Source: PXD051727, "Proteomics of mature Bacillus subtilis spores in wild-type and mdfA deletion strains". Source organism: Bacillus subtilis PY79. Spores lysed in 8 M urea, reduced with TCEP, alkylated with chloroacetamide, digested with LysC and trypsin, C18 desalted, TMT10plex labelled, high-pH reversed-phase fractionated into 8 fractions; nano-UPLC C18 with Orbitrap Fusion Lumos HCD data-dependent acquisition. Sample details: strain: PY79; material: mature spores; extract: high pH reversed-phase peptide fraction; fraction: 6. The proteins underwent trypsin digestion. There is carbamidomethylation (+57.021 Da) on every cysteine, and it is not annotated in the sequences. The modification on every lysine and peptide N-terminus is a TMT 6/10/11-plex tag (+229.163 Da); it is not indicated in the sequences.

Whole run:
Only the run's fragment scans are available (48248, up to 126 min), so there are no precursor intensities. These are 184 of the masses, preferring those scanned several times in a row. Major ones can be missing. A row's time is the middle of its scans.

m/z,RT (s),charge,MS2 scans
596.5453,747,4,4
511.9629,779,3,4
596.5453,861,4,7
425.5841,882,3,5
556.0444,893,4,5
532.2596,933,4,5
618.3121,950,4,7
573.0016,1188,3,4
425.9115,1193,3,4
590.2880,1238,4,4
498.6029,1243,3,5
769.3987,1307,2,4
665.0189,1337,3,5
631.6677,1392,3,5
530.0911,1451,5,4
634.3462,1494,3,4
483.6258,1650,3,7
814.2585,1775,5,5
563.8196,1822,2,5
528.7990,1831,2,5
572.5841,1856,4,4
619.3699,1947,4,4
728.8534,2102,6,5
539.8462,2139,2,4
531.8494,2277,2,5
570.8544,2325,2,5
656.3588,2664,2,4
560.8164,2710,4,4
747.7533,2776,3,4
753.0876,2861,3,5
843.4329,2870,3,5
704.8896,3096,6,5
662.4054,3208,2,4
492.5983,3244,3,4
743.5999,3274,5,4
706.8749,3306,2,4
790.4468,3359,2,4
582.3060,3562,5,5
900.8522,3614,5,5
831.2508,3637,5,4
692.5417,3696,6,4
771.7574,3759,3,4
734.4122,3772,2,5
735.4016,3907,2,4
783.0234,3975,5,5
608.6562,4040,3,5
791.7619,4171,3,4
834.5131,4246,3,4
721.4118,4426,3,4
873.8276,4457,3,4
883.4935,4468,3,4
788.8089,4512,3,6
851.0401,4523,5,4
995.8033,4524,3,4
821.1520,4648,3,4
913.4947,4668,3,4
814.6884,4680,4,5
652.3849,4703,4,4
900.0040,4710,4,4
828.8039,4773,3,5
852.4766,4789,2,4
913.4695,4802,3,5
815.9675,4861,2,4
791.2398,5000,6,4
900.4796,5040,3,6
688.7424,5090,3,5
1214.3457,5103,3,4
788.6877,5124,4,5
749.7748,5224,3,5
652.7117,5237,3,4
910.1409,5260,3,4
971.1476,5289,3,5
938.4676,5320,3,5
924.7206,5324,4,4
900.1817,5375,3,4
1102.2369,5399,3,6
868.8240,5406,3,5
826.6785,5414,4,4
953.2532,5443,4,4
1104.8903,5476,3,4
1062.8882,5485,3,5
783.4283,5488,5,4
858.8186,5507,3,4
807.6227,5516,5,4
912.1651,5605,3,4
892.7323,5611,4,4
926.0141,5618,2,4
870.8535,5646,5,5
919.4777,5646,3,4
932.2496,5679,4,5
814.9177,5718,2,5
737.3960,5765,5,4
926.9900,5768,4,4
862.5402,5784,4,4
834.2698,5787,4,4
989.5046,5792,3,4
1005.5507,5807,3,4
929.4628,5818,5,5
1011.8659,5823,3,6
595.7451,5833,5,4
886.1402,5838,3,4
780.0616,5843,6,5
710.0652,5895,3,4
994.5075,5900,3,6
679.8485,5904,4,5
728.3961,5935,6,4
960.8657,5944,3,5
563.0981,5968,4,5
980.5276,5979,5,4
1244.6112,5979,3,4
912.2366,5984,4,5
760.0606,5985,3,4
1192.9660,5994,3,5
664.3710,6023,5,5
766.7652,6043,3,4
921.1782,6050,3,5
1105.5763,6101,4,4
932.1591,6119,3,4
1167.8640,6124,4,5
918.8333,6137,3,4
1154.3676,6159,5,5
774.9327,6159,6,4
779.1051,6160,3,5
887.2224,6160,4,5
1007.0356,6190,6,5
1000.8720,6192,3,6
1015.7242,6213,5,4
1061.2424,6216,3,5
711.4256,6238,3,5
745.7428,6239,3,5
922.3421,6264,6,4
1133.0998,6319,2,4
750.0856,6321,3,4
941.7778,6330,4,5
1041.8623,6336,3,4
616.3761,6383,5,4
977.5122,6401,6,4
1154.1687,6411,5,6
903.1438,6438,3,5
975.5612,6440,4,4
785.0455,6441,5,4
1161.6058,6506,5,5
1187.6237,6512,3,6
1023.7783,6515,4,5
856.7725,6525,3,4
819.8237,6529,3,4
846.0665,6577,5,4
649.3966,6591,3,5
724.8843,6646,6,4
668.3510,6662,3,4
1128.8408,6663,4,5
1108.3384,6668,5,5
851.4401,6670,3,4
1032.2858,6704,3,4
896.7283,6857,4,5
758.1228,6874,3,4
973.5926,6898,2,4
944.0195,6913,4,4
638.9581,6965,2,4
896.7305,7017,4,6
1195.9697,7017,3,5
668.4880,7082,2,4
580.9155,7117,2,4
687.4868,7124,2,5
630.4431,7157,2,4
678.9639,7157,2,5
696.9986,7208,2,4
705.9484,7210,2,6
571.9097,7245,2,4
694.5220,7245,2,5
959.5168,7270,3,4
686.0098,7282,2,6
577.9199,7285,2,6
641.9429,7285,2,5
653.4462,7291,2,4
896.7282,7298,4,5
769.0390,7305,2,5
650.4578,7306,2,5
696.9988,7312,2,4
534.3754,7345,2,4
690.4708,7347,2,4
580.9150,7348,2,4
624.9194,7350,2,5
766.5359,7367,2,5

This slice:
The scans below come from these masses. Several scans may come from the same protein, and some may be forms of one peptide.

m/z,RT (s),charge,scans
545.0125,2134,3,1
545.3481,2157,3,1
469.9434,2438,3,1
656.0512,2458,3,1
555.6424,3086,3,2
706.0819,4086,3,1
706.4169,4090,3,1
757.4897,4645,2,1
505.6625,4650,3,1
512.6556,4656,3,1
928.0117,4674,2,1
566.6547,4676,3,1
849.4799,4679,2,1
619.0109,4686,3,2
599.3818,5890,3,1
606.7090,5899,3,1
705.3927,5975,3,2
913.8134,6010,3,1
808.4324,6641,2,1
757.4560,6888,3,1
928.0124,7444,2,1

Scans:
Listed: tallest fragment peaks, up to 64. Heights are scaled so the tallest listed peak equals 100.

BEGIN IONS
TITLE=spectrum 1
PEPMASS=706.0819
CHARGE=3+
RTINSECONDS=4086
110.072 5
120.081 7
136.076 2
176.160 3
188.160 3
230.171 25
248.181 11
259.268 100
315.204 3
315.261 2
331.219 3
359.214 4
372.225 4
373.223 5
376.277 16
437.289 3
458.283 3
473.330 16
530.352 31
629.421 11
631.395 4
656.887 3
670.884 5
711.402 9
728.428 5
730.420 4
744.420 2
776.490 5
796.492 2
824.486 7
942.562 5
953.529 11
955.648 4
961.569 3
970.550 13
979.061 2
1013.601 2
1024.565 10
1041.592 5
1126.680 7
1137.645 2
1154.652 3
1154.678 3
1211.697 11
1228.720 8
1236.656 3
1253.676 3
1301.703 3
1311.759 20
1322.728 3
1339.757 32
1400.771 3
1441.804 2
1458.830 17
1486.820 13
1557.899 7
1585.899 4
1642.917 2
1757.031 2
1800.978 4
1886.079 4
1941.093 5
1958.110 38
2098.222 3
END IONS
Peptide candidates: {"EVNRIEALGQFVGPK selected as M+1": "99%"}
Source protein: Uncharacterized FAD-linked oxidoreductase YgaK (ygaK, Q796Y5)
Labelled peaks: 120.081 (imm F), 230.171 (tag ion), 331.219 (a1), 359.214 (b1), 376.277 (y1), 458.283 (b2), 473.330 (y2), 530.352 (y3), 629.421 (y4), 711.402 (b4-NH3), 728.428 (b4), 776.490 (y5), 824.486 (b5-NH3), 942.562 (a6), 953.529 (b6-NH3), 961.569 (y7), 970.550 (b6), 1013.601 (a7), 1024.565 (b7-NH3), 1041.592 (b7), 1126.680 (a8), 1137.645 (b8-NH3), 1154.678 (b8), 1211.697 (b9), 1311.759 (a10), 1322.728 (b10-NH3), 1339.757 (b10), 1458.830 (a11), 1486.820 (b11), 1557.899 (a12), 1585.899 (b12), 1642.917 (b13), 1757.031 (y14)

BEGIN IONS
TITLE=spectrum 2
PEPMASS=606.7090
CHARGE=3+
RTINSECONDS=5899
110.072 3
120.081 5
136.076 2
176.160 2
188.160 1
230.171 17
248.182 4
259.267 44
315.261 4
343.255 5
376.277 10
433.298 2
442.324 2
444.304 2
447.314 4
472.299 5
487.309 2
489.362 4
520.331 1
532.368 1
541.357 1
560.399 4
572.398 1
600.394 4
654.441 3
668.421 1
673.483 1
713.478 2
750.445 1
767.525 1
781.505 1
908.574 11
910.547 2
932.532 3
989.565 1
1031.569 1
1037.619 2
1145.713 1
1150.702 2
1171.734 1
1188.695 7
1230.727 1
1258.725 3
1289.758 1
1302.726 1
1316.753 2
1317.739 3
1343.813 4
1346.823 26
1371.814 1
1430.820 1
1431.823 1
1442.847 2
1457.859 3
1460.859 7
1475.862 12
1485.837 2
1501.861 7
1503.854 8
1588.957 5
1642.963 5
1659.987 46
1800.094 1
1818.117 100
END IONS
Peptide candidates: {"IEPVIEIVNIAK with a sodium ion in place of a proton (+21.982 Da); the site is not settled": "90%"}
Source protein: Peptidase T (pepT, P55179)
Labelled peaks: 230.171 (tag ion), 315.261 (a1), 343.255 (b1), 376.277 (y1), 444.304 (a2), 447.314 (y2), 472.299 (b2), 541.357 (a3), 560.399 (y3), 668.421 (b4), 781.505 (b5), 932.532 (b6), 1037.619 (y7), 1150.702 (y8), 1230.727 (a9), 1258.725 (b9), 1343.813 (a10), 1346.823 (y10), 1371.814 (b10), 1442.847 (b11), 1457.859 (y11-H2O), 1475.862 (y11), 1818.117 (precursor)

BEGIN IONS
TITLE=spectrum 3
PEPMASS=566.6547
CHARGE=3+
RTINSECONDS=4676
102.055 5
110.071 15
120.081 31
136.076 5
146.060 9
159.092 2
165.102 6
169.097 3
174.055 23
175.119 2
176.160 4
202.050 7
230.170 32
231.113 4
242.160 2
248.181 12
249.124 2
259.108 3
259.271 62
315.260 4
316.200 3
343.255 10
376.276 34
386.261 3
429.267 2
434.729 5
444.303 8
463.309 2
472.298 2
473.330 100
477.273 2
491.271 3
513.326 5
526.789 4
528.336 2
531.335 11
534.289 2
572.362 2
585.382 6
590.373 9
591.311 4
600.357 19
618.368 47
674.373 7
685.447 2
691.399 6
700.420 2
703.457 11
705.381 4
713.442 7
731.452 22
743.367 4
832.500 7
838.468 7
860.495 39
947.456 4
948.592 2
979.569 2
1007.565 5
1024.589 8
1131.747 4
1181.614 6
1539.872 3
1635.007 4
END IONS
Peptide candidates: {"LTSSIEFW[Dioxidation]PK": "90%"}
Source protein: Uncharacterized FAD-linked oxidoreductase YgaK (ygaK, Q796Y5)
Labelled peaks: 102.055 (imm E), 120.081 (imm F), 159.092 (imm W), 230.170 (tag ion), 315.260 (a1), 343.255 (b1), 376.276 (y1), 444.303 (b2), 473.330 (y2), 513.326 (b3-H2O), 531.335 (b3), 590.373 (a4), 600.357 (b4-H2O), 618.368 (b4), 674.373 (y3-NH3), 691.399 (y3), 703.457 (a5), 713.442 (b5-H2O), 731.452 (b5), 832.500 (a6), 838.468 (y4), 860.495 (b6), 979.569 (a7), 1007.565 (b7)

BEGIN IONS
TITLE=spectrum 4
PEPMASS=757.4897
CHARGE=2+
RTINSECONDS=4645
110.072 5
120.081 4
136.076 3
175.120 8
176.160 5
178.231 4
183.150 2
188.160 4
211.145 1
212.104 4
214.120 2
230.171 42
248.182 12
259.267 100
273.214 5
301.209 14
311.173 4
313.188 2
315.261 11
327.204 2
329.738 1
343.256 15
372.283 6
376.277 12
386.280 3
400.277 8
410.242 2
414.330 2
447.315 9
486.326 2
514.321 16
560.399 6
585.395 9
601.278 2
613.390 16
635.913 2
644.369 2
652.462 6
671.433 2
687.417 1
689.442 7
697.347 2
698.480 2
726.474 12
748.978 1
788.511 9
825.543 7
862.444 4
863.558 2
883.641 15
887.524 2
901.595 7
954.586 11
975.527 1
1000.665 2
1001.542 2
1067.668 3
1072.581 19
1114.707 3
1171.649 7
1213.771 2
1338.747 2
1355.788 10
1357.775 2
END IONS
Peptide candidates: {"AVNVIVEIAK": "99%"}
Source protein: Peptidase T (pepT, P55179)
Labelled peaks: 230.171 (tag ion), 273.214 (a1), 301.209 (b1), 313.188 (internal VNV), 327.204 (internal NVI), 372.283 (a2), 376.277 (y1), 400.277 (b2), 447.315 (y2), 486.326 (a3), 514.321 (b3), 560.399 (y3), 585.395 (a4), 613.390 (b4), 671.433 (y4-H2O), 689.442 (y4), 698.480 (a5), 726.474 (b5), 748.978 (precursor-NH3^2+), 788.511 (y5), 825.543 (b6), 901.595 (y6), 954.586 (b7), 1000.665 (y7), 1067.668 (b8), 1114.707 (y8), 1213.771 (y9)

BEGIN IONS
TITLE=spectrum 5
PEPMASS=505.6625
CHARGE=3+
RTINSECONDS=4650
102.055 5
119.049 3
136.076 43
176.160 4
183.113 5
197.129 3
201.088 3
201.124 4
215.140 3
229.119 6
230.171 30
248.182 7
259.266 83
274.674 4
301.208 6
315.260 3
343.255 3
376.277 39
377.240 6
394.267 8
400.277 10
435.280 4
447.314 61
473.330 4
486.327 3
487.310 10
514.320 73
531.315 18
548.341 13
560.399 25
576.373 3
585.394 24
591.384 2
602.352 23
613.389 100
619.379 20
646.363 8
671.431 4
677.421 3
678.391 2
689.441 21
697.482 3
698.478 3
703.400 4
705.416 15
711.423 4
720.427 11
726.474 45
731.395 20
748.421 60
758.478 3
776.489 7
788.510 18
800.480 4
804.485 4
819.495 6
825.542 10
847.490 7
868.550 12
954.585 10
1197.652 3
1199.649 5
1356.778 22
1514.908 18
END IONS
Peptide candidates: {"AVNVIVEIAK selected as M+1": "99%"}
Source protein: Peptidase T (pepT, P55179)
Labelled peaks: 102.055 (imm E), 201.124 (internal VE-CO), 229.119 (internal VE), 230.171 (tag ion), 301.208 (b1), 376.277 (y1), 400.277 (b2), 447.314 (y2), 486.327 (a3), 514.320 (b3), 560.399 (y3), 585.394 (a4), 613.389 (b4), 671.431 (y4-H2O), 689.441 (y4), 698.478 (a5), 726.474 (b5), 788.510 (y5), 825.542 (b6), 954.585 (b7)

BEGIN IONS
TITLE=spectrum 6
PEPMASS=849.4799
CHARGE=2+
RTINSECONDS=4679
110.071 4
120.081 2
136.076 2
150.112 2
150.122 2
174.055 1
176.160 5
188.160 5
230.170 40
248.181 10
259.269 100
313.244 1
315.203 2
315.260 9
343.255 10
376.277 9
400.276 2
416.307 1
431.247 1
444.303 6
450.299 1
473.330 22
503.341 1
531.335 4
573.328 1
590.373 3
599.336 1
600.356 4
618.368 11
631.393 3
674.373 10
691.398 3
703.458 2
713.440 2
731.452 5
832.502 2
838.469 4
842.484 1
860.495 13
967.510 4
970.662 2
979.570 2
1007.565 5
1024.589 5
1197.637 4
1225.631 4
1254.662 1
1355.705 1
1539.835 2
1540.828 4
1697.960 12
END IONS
The same neutral mass as scan 3, at another charge and at about the same time. Shared peaks include that scan's b4, b5, b6, b7, y1, y2, y3 and y4.
Peptide candidates: {"LTSSIEFW[Dioxidation]PK": "90%"}
Source protein: Uncharacterized FAD-linked oxidoreductase YgaK (ygaK, Q796Y5)
Labelled peaks: 120.081 (imm F), 230.170 (tag ion), 315.260 (a1), 343.255 (b1), 376.277 (y1), 416.307 (a2), 444.303 (b2), 473.330 (y2), 503.341 (a3), 531.335 (b3), 590.373 (a4), 600.356 (b4-H2O), 618.368 (b4), 674.373 (y3-NH3), 691.398 (y3), 703.458 (a5), 713.440 (b5-H2O), 731.452 (b5), 832.502 (a6), 838.469 (y4), 842.484 (b6-H2O), 860.495 (b6), 967.510 (y5), 979.570 (a7), 1007.565 (b7), 1197.637 (a8), 1225.631 (b8), 1254.662 (y8), 1355.705 (y9), 1697.960 (precursor)

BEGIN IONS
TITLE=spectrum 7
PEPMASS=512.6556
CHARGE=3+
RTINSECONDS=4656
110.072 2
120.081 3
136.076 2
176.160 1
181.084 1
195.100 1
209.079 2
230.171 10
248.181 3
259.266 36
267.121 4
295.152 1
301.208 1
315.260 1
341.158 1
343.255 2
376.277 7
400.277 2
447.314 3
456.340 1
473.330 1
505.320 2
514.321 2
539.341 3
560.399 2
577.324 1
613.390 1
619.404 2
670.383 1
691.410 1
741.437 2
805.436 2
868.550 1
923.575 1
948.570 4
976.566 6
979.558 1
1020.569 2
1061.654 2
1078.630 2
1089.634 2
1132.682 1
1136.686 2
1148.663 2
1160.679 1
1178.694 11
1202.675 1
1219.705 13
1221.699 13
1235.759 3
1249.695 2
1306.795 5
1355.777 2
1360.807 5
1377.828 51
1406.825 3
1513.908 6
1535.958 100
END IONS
Peptide candidates: {"AVNVIVEIAK, carrying a sodium ion in place of a proton (+21.982 Da) at an undetermined site": "40%"}
Source protein: Peptidase T (pepT, P55179), if the peptide is right
Labelled peaks: 230.171 (tag ion), 301.208 (b1), 376.277 (y1), 400.277 (b2), 447.314 (y2), 514.321 (b3), 560.399 (y3), 613.390 (b4), 923.575 (y6), 948.570 (a7), 976.566 (b7), 1136.686 (y8), 1160.679 (b9), 1235.759 (y9), 1535.958 (precursor)

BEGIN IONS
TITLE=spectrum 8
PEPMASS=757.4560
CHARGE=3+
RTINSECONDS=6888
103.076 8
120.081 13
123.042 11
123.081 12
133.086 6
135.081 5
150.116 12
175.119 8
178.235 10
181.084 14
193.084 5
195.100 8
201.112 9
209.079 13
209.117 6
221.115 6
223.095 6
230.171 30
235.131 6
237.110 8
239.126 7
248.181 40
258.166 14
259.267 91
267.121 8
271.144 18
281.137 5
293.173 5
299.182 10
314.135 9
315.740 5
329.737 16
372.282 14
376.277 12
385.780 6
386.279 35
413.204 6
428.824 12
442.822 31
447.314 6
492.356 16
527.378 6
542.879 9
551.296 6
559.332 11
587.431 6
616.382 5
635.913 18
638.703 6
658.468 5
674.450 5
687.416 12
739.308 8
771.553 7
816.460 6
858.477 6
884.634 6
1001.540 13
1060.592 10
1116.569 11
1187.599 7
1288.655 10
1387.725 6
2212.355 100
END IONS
Peptide candidates: unidentified
Part of the spectrum fits: KALIVTADANEAVALSAR [z=3] - 175.119 (y1), 616.382 (y6), 658.468 (b2), 687.416 (y7), 771.553 (b3), 816.460 (y8), 884.634 (b4), 1001.540 (y10), 1116.569 (y11), 1187.599 (y12), 1288.655 (y13), 1387.725 (y14)

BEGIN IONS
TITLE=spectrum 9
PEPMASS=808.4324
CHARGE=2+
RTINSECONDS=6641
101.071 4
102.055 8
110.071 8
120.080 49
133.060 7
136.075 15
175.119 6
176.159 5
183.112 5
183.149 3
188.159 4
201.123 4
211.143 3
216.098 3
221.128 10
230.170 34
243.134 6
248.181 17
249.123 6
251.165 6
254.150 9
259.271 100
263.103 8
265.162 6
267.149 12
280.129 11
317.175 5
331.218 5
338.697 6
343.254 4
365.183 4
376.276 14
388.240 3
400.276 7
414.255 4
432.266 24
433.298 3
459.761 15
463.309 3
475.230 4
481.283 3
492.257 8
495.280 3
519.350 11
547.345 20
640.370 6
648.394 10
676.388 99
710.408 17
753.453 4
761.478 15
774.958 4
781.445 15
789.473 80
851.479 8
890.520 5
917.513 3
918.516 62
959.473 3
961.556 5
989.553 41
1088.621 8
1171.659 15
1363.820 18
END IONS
Peptide candidates: {"TTPFIEAVTFFN": "99%"}
Source protein: Uncharacterized FAD-linked oxidoreductase YgaK (ygaK, Q796Y5)
Labelled peaks: 102.055 (imm E), 120.080 (imm F), 133.060 (y1), 183.112 (internal VT-H2O), 201.123 (internal VT), 221.128 (internal TF-CO), 230.170 (tag ion), 243.134 (internal IE), 249.123 (internal TF), 263.103 (y2-NH3), 280.129 (y2), 331.218 (b1), 414.255 (b2-H2O), 432.266 (b2), 648.394 (a4), 676.388 (b4), 761.478 (a5), 789.473 (b5), 890.520 (a6), 918.516 (b6), 961.556 (a7), 989.553 (b7), 1088.621 (b8), 1171.659 (b9-H2O)

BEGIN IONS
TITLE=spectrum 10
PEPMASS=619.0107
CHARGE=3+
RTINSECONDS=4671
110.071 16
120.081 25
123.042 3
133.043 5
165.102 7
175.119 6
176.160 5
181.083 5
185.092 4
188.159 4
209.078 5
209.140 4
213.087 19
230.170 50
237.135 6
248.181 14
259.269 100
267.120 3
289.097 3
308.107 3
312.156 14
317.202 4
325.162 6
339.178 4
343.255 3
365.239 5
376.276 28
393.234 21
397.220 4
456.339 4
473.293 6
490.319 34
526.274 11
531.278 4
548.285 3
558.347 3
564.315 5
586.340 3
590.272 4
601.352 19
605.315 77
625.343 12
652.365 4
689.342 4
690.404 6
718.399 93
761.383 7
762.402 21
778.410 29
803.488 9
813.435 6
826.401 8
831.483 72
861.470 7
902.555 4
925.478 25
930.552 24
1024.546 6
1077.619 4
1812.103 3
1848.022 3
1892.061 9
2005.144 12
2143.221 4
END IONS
Peptide candidates: {"YPDIIVFCQNK": "99%"}
Source protein: Uncharacterized FAD-linked oxidoreductase YgaK (ygaK, Q796Y5)
Labelled peaks: 120.081 (imm F), 133.043 (imm C(cam)), 185.092 (internal PD-CO), 213.087 (internal PD), 230.170 (tag ion), 289.097 (internal CQ), 308.107 (internal FC), 365.239 (a1), 376.276 (y1), 393.234 (b1), 473.293 (y2-NH3), 490.319 (y2), 601.352 (y3-NH3), 605.315 (b3), 690.404 (a4), 718.399 (b4), 761.383 (y4-NH3), 778.410 (y4), 803.488 (a5), 831.483 (b5), 902.555 (a6), 925.478 (y5), 930.552 (b6), 1024.546 (y6), 1077.619 (b7)

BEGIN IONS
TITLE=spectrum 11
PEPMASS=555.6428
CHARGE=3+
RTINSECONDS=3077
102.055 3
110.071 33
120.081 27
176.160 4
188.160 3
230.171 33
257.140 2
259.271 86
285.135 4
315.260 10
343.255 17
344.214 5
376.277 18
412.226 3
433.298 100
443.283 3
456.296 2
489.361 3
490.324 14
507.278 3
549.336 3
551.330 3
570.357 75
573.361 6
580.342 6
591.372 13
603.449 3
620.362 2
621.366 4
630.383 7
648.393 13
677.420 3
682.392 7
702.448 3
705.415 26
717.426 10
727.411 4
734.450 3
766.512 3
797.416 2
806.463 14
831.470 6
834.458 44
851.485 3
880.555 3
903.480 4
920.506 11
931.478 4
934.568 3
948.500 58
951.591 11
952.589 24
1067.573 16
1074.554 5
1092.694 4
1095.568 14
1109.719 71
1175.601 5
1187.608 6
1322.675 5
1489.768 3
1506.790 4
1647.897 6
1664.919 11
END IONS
Peptide candidates: {"IFTGGENFHGK": "99%"}
Source protein: Peptidase T (pepT, P55179)
Labelled peaks: 102.055 (imm E), 110.071 (imm H), 120.081 (imm F), 230.171 (tag ion), 257.140 (internal FH-CO), 285.135 (internal FH), 315.260 (a1), 343.255 (b1), 376.277 (y1), 433.298 (y2), 490.324 (b2), 570.357 (y3), 573.361 (b3-H2O), 591.372 (b3), 630.383 (b4-H2O), 648.393 (b4), 677.420 (a5), 705.415 (b5), 717.426 (y4), 806.463 (a6), 831.470 (y5), 834.458 (b6), 920.506 (a7), 931.478 (b7-NH3), 948.500 (b7), 1067.573 (a8), 1074.554 (y8), 1095.568 (b8), 1175.601 (y9), 1322.675 (y10), 1664.919 (precursor)

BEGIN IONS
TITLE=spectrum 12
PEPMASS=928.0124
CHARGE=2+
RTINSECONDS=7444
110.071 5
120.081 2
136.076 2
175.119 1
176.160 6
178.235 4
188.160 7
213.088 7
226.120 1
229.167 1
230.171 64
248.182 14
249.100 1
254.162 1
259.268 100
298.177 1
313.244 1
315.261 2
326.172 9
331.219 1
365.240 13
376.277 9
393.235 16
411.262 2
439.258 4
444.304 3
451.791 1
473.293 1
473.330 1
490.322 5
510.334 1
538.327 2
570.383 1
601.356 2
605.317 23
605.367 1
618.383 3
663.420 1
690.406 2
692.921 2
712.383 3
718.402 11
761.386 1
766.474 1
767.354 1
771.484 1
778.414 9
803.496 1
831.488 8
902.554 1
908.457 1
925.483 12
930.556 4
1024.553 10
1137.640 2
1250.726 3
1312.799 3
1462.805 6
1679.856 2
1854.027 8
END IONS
Same neutral mass as scan 10, at another charge, but 46 min later. Shared peaks include that scan's b4, b5, b6, y1, y2, y4, y5 and y6.
Peptide candidates: {"YPDIIVFCQNK": "99%"}
Source protein: Uncharacterized FAD-linked oxidoreductase YgaK (ygaK, Q796Y5)
Labelled peaks: 120.081 (imm F), 136.076 (imm Y), 230.171 (tag ion), 326.172 (internal PDI), 365.240 (a1), 376.277 (y1), 393.235 (b1), 439.258 (internal PDII), 473.293 (y2-NH3), 490.322 (y2), 538.327 (internal PDIIV), 601.356 (y3-NH3), 605.317 (b3), 618.383 (y3), 690.406 (a4), 718.402 (b4), 761.386 (y4-NH3), 778.414 (y4), 803.496 (a5), 831.488 (b5), 908.457 (y5-NH3), 925.483 (y5), 930.556 (b6), 1024.553 (y6), 1137.640 (y7), 1250.726 (y8), 1462.805 (y10)

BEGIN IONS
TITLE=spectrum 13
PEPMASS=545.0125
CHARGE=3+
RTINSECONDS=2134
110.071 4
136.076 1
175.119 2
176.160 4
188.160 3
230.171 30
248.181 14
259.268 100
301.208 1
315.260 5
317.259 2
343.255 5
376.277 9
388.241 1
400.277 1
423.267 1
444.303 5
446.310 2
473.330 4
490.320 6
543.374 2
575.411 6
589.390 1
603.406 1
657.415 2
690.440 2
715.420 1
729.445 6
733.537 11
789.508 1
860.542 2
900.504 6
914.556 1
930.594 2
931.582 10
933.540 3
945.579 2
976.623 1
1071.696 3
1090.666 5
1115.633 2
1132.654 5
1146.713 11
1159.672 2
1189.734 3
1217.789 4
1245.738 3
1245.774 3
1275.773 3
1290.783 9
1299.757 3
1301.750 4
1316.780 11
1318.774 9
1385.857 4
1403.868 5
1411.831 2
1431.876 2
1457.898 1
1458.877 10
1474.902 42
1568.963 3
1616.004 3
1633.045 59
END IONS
Peptide candidates: {"ITVNQDKK": "90%"}
Source protein: Uncharacterized FAD-linked oxidoreductase YgaK (ygaK, Q796Y5)
Labelled peaks: 230.171 (tag ion), 315.260 (a1), 343.255 (b1), 376.277 (y1), 444.303 (b2), 543.374 (b3), 657.415 (b4), 733.537 (y2), 900.504 (b6), 976.623 (y4), 1090.666 (y5), 1189.734 (y6), 1290.783 (y7)

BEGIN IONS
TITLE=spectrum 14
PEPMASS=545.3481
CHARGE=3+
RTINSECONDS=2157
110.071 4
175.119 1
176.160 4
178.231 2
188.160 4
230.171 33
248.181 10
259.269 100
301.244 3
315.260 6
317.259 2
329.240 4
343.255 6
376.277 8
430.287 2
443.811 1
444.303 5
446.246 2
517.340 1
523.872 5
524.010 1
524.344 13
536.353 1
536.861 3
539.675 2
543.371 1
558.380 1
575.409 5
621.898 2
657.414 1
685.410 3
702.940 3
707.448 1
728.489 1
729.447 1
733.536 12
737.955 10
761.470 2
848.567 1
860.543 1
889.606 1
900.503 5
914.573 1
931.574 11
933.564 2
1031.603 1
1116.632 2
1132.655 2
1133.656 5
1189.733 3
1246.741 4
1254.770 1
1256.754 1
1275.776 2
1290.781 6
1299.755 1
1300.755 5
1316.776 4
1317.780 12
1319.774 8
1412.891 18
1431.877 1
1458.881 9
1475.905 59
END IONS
Peptide candidates: {"ITVNQDKK selected as M+1": "90%"}
Source protein: Uncharacterized FAD-linked oxidoreductase YgaK (ygaK, Q796Y5)
Labelled peaks: 230.171 (tag ion), 315.260 (a1), 343.255 (b1), 376.277 (y1), 444.303 (b2), 543.371 (b3), 657.414 (b4), 733.536 (y2), 848.567 (y3), 900.503 (b6), 1189.733 (y6), 1290.781 (y7)

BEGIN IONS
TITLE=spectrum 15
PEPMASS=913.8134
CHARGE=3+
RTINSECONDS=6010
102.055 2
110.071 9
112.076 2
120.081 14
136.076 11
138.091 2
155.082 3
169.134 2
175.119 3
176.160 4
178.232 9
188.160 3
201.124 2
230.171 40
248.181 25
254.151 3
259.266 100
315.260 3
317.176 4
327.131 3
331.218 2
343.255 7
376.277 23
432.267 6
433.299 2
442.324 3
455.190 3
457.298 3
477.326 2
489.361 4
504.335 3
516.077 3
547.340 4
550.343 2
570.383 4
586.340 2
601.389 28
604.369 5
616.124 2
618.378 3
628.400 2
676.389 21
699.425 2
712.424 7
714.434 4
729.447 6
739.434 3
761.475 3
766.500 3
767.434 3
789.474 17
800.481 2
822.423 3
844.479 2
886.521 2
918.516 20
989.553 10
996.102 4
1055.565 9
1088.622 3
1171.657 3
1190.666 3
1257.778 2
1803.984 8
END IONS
Compared with scan 9, this peptide measures about 1123.57 Da heavier. The peaks in common include that scan's b1, b2, b4, b5, b6, b7 and b8.
Peptide candidates: {"TTPFIEAVTFFNSPGGN[Deamidated]QPQK": "98%"}
Source protein: Uncharacterized FAD-linked oxidoreductase YgaK (ygaK, Q796Y5)
Labelled peaks: 102.055 (imm E), 120.081 (imm F), 230.171 (tag ion), 327.131 (internal PGGN[Deamidated]), 331.218 (b1), 376.277 (y1), 432.267 (b2), 455.190 (internal PGGN[Deamidated]Q), 504.335 (y2), 601.389 (y3), 676.389 (b4), 712.424 (y4-NH3), 729.447 (y4), 761.475 (a5), 789.474 (b5), 844.479 (y5), 918.516 (b6), 989.553 (b7), 1055.565 (y8), 1088.622 (b8), 1171.657 (b9-H2O)

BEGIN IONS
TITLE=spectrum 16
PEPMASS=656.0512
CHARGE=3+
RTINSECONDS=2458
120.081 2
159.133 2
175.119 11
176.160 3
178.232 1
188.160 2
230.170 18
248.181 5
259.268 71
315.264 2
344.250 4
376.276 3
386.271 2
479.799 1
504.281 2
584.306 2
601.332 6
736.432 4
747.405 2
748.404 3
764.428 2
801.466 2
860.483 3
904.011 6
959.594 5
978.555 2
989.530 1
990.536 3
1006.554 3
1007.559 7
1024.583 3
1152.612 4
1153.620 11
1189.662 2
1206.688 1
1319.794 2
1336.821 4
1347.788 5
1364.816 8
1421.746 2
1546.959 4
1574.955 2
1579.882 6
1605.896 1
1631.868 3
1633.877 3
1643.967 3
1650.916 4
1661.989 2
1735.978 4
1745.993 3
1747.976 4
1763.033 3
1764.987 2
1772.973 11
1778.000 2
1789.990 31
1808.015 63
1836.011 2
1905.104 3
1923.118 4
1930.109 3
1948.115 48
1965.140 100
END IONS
Peptide candidates: {"RSGSFIEKPLSER selected as M+2": "95%"}
Source protein: Uncharacterized FAD-linked oxidoreductase YgaK (ygaK, Q796Y5)
Labelled peaks: 120.081 (imm F), 175.119 (y1), 230.170 (tag ion), 386.271 (b1), 479.799 (y6^2+), 504.281 (y4), 584.306 (y5-NH3), 601.332 (y5), 736.432 (a5), 747.405 (b5-NH3), 748.404 (b5-NH3 isotope), 764.428 (b5), 860.483 (b6-NH3), 978.555 (a7), 989.530 (b7-NH3), 990.536 (b7-NH3 isotope), 1006.554 (b7), 1007.559 (b7 isotope), 1347.788 (y9), 1643.967 (b11-NH3)

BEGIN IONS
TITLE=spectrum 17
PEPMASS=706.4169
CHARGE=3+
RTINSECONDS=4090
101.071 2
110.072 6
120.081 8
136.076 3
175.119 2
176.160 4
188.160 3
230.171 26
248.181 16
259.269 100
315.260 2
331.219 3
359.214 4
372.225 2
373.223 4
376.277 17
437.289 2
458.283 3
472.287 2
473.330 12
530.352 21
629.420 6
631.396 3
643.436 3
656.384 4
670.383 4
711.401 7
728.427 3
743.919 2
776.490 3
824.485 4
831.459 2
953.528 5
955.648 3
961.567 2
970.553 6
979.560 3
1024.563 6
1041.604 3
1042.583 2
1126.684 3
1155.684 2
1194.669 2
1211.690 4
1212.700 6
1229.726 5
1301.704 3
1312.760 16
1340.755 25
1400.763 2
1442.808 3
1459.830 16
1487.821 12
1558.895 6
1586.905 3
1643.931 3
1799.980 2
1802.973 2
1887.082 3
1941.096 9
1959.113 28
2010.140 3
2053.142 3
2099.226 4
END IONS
Peptide candidates: {"EVNRIEALGQFVGPK selected as M+2": "99%"}
Source protein: Uncharacterized FAD-linked oxidoreductase YgaK (ygaK, Q796Y5)
Labelled peaks: 101.071 (imm Q), 120.081 (imm F), 230.171 (tag ion), 331.219 (a1), 359.214 (b1), 376.277 (y1), 458.283 (b2), 473.330 (y2), 530.352 (y3), 629.420 (y4), 670.383 (b10^2+), 711.401 (b4-NH3), 728.427 (b4), 743.919 (b11^2+), 776.490 (y5), 824.485 (b5-NH3), 953.528 (b6-NH3), 961.567 (y7), 970.553 (b6), 1024.563 (b7-NH3), 1194.669 (b9-NH3), 1211.690 (b9), 1212.700 (b9 isotope)

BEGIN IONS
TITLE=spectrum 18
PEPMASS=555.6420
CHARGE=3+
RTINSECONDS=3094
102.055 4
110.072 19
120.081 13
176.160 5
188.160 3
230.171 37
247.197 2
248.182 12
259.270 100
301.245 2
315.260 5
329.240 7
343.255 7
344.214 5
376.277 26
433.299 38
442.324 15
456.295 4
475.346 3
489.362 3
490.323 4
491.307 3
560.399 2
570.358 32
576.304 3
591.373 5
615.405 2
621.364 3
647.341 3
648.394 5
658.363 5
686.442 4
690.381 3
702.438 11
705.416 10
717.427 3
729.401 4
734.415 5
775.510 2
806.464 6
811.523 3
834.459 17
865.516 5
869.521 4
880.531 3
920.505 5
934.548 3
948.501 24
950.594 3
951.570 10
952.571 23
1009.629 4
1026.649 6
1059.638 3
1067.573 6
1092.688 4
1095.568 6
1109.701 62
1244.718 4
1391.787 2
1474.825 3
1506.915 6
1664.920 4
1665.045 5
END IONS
The same precursor as scan 11 and at about the same time. The peaks in common include scan 11's b5, b6, b7, b8, y1, y2, y3 and y4.
Peptide candidates: {"IFTGGENFHGK": "99%"}
Source protein: Peptidase T (pepT, P55179)
Labelled peaks: 102.055 (imm E), 110.072 (imm H), 120.081 (imm F), 230.171 (tag ion), 315.260 (a1), 343.255 (b1), 376.277 (y1), 433.299 (y2), 490.323 (b2), 570.358 (y3), 591.373 (b3), 648.394 (b4), 705.416 (b5), 717.427 (y4), 806.464 (a6), 834.459 (b6), 920.505 (a7), 948.501 (b7), 1067.573 (a8), 1095.568 (b8), 1664.920 (precursor)

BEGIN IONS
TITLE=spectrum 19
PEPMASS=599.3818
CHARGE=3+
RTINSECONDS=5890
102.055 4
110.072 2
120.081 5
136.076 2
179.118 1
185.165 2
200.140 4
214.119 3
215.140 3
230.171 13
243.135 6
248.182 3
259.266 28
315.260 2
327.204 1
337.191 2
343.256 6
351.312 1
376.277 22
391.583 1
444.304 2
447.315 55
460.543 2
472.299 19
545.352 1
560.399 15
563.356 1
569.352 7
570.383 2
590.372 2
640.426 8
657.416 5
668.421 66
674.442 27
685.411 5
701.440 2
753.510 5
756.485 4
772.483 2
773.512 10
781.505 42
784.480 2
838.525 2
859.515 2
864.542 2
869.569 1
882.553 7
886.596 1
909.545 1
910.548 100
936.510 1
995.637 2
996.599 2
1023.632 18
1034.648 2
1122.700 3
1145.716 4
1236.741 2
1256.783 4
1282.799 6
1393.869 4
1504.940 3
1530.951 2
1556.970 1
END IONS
Relative to scan 2, this peptide measures about 21.98 Da lighter. Shared peaks include that scan's b1, b2, b4, b5, y1, y2 and y3. Moved by the same mass: that scan's b6 to 910.548, b9 to 1236.741.
Peptide candidates: {"IEPVIEIVNIAK": "99%"}
Source protein: Peptidase T (pepT, P55179)
Labelled peaks: 102.055 (imm E), 214.119 (internal VN), 215.140 (internal IE-CO), 230.171 (tag ion), 243.135 (internal IE), 315.260 (a1), 327.204 (internal IVN), 343.256 (b1), 376.277 (y1), 444.304 (a2), 447.315 (y2), 472.299 (b2), 560.399 (y3), 569.352 (b3), 640.426 (a4), 657.416 (y4-NH3), 668.421 (b4), 674.442 (y4), 753.510 (a5), 756.485 (y5-NH3), 773.512 (y5), 781.505 (b5), 869.569 (y6-NH3), 882.553 (a6), 886.596 (y6), 910.548 (b6), 995.637 (a7), 1023.632 (b7), 1122.700 (b8), 1236.741 (b9)

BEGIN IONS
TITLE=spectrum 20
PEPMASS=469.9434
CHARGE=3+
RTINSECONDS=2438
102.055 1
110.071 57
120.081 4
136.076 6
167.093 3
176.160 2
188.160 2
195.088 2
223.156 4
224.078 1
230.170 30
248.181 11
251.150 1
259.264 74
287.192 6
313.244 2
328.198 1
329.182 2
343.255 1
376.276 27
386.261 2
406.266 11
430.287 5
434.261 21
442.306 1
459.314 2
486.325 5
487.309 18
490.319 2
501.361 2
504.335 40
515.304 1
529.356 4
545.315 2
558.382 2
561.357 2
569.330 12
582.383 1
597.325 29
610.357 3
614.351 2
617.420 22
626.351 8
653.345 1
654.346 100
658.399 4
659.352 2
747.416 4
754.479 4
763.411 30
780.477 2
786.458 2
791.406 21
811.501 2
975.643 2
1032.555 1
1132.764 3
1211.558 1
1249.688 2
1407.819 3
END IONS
Peptide candidates: {"GFYGHIQK": "99%"}
Source protein: Uncharacterized protein YjaZ (yjaZ, O31596)
Labelled peaks: 110.071 (imm H), 120.081 (imm F), 136.076 (imm Y), 167.093 (internal GH-CO), 195.088 (internal GH), 223.156 (internal HI-CO), 230.170 (tag ion), 251.150 (internal HI), 287.192 (b1), 376.276 (y1), 406.266 (a2), 434.261 (b2), 486.325 (y2-H2O), 487.309 (y2-NH3), 504.335 (y2), 569.330 (a3), 597.325 (b3), 617.420 (y3), 626.351 (a4), 654.346 (b4), 754.479 (y4), 763.411 (a5), 791.406 (b5), 811.501 (y5), 1032.555 (b7), 1407.819 (precursor)

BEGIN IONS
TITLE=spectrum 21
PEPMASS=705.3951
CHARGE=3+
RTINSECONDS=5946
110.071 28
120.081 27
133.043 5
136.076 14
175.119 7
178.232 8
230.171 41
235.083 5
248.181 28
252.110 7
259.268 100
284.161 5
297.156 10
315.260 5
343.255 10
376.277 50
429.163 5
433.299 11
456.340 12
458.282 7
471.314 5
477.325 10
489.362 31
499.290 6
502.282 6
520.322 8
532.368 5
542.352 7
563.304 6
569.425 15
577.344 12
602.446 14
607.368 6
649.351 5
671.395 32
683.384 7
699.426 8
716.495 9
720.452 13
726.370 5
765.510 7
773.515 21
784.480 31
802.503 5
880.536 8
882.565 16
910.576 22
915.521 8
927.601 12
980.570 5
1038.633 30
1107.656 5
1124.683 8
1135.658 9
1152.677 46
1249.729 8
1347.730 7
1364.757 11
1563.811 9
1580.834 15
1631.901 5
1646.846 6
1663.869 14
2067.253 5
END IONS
Peptide candidates: {"AGIAEIMTAM[Oxidation]DYLIK": "95%"}
Source protein: Peptidase T (pepT, P55179)
Labelled peaks: 136.076 (imm Y), 230.171 (tag ion), 376.277 (y1), 471.314 (b3), 489.362 (y2), 542.352 (b4), 602.446 (y3), 671.395 (b5), 765.510 (y4), 784.480 (b6), 880.536 (y5), 915.521 (b7), 1135.658 (y8-CH4SO)

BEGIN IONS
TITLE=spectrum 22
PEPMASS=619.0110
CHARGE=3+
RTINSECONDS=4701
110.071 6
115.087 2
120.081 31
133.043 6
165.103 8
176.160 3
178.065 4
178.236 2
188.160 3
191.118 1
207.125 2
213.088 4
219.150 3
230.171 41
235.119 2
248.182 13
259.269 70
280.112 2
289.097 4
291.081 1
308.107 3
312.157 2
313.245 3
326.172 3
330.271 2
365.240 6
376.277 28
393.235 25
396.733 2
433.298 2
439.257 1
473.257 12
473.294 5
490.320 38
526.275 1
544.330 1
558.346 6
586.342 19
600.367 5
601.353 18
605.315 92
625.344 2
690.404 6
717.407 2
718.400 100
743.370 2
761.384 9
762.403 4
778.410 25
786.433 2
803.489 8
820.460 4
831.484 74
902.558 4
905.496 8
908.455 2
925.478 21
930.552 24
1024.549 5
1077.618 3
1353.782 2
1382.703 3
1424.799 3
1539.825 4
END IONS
The same precursor as scan 10. Recurring here: that scan's b5, b6, b7, y1, y2, y4, y5 and y6.
Peptide candidates: {"YPDIIVFCQNK": "99%"}
Source protein: Uncharacterized FAD-linked oxidoreductase YgaK (ygaK, Q796Y5)
Labelled peaks: 120.081 (imm F), 133.043 (imm C(cam)), 213.088 (internal PD), 230.171 (tag ion), 280.112 (internal FC-CO), 289.097 (internal CQ), 308.107 (internal FC), 326.172 (internal PDI), 365.240 (a1), 376.277 (y1), 393.235 (b1), 439.257 (internal PDII), 473.294 (y2-NH3), 490.320 (y2), 600.367 (y3-H2O), 601.353 (y3-NH3), 605.315 (b3), 690.404 (a4), 718.400 (b4), 761.384 (y4-NH3), 778.410 (y4), 803.489 (a5), 831.484 (b5), 902.558 (a6), 908.455 (y5-NH3), 925.478 (y5), 930.552 (b6), 1024.549 (y6), 1077.618 (b7)

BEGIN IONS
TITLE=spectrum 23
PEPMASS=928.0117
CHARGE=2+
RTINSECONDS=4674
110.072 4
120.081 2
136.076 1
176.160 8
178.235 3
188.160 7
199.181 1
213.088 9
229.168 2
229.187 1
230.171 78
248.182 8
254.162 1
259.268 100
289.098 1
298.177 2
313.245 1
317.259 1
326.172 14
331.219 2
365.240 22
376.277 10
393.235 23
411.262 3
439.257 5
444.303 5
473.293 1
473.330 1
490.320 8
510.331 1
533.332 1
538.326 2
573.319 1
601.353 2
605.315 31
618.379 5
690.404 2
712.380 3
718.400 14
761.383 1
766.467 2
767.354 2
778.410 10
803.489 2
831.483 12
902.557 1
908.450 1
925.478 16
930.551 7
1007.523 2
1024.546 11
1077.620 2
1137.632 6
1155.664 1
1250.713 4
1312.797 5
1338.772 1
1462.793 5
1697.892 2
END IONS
The same precursor as scan 12, but 46 min earlier. Recurring here: that scan's y2, y3, y4, y5, y6, y7, y8 and y10.
Peptide candidates: {"YPDIIVFCQNK": "99%"}
Source protein: Uncharacterized FAD-linked oxidoreductase YgaK (ygaK, Q796Y5)
Labelled peaks: 120.081 (imm F), 136.076 (imm Y), 213.088 (internal PD), 230.171 (tag ion), 289.098 (internal CQ), 326.172 (internal PDI), 365.240 (a1), 376.277 (y1), 393.235 (b1), 439.257 (internal PDII), 473.293 (y2-NH3), 490.320 (y2), 538.326 (internal PDIIV), 601.353 (y3-NH3), 605.315 (b3), 618.379 (y3), 690.404 (a4), 718.400 (b4), 761.383 (y4-NH3), 778.410 (y4), 803.489 (a5), 831.483 (b5), 902.557 (a6), 908.450 (y5-NH3), 925.478 (y5), 930.551 (b6), 1007.523 (y6-NH3), 1024.546 (y6), 1077.620 (b7), 1137.632 (y7), 1250.713 (y8), 1462.793 (y10)

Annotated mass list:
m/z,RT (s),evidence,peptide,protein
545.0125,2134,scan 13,ITVNQDKK,ygaK
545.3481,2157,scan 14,ITVNQDKK selected as M+1,ygaK
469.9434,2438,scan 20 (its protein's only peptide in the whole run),GFYGHIQK,yjaZ (rests on one peptide)
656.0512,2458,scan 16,RSGSFIEKPLSER selected as M+2,ygaK
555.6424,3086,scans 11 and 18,IFTGGENFHGK,pepT
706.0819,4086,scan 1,EVNRIEALGQFVGPK selected as M+1,ygaK
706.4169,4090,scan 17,EVNRIEALGQFVGPK selected as M+2,ygaK
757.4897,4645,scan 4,AVNVIVEIAK,pepT
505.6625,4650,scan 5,AVNVIVEIAK selected as M+1,pepT
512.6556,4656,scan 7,"AVNVIVEIAK, carrying a sodium ion in place of a proton (+21.982 Da) at an undetermined site (only a guess)","pepT, if the peptide is right"
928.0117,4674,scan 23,YPDIIVFCQNK,ygaK
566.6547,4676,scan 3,LTSSIEFW[Dioxidation]PK,ygaK
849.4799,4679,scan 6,LTSSIEFW[Dioxidation]PK,ygaK
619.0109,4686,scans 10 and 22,YPDIIVFCQNK,ygaK
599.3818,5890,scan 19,IEPVIEIVNIAK,pepT
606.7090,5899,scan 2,"IEPVIEIVNIAK and a sodium ion in place of a proton (+21.982 Da), position not fixed by the fragments",pepT
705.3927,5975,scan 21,AGIAEIMTAM[Oxidation]DYLIK,pepT
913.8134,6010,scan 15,TTPFIEAVTFFNSPGGN[Deamidated]QPQK,ygaK
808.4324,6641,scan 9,TTPFIEAVTFFN,ygaK
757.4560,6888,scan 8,unlabelled,-
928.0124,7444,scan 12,YPDIIVFCQNK,ygaK

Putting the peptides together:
- Scans 1, 3, 6, 9, 10, 12, 13, 14, 15, 16, 17, 22 and 23: 7 peptides of Uncharacterized FAD-linked oxidoreductase YgaK (ygaK, Q796Y5). These scans cover residues 32-42, 88-95, 237-261, 284-304 and 307-319 of its 451 residues.
- Scans 2, 4, 5, 11, 18, 19 and 21: 4 peptides of Peptidase T (pepT, P55179). These scans cover residues 145-159, 328-339, 373-383 and 395-404 of its 410 residues. Scan 7 may belong here too.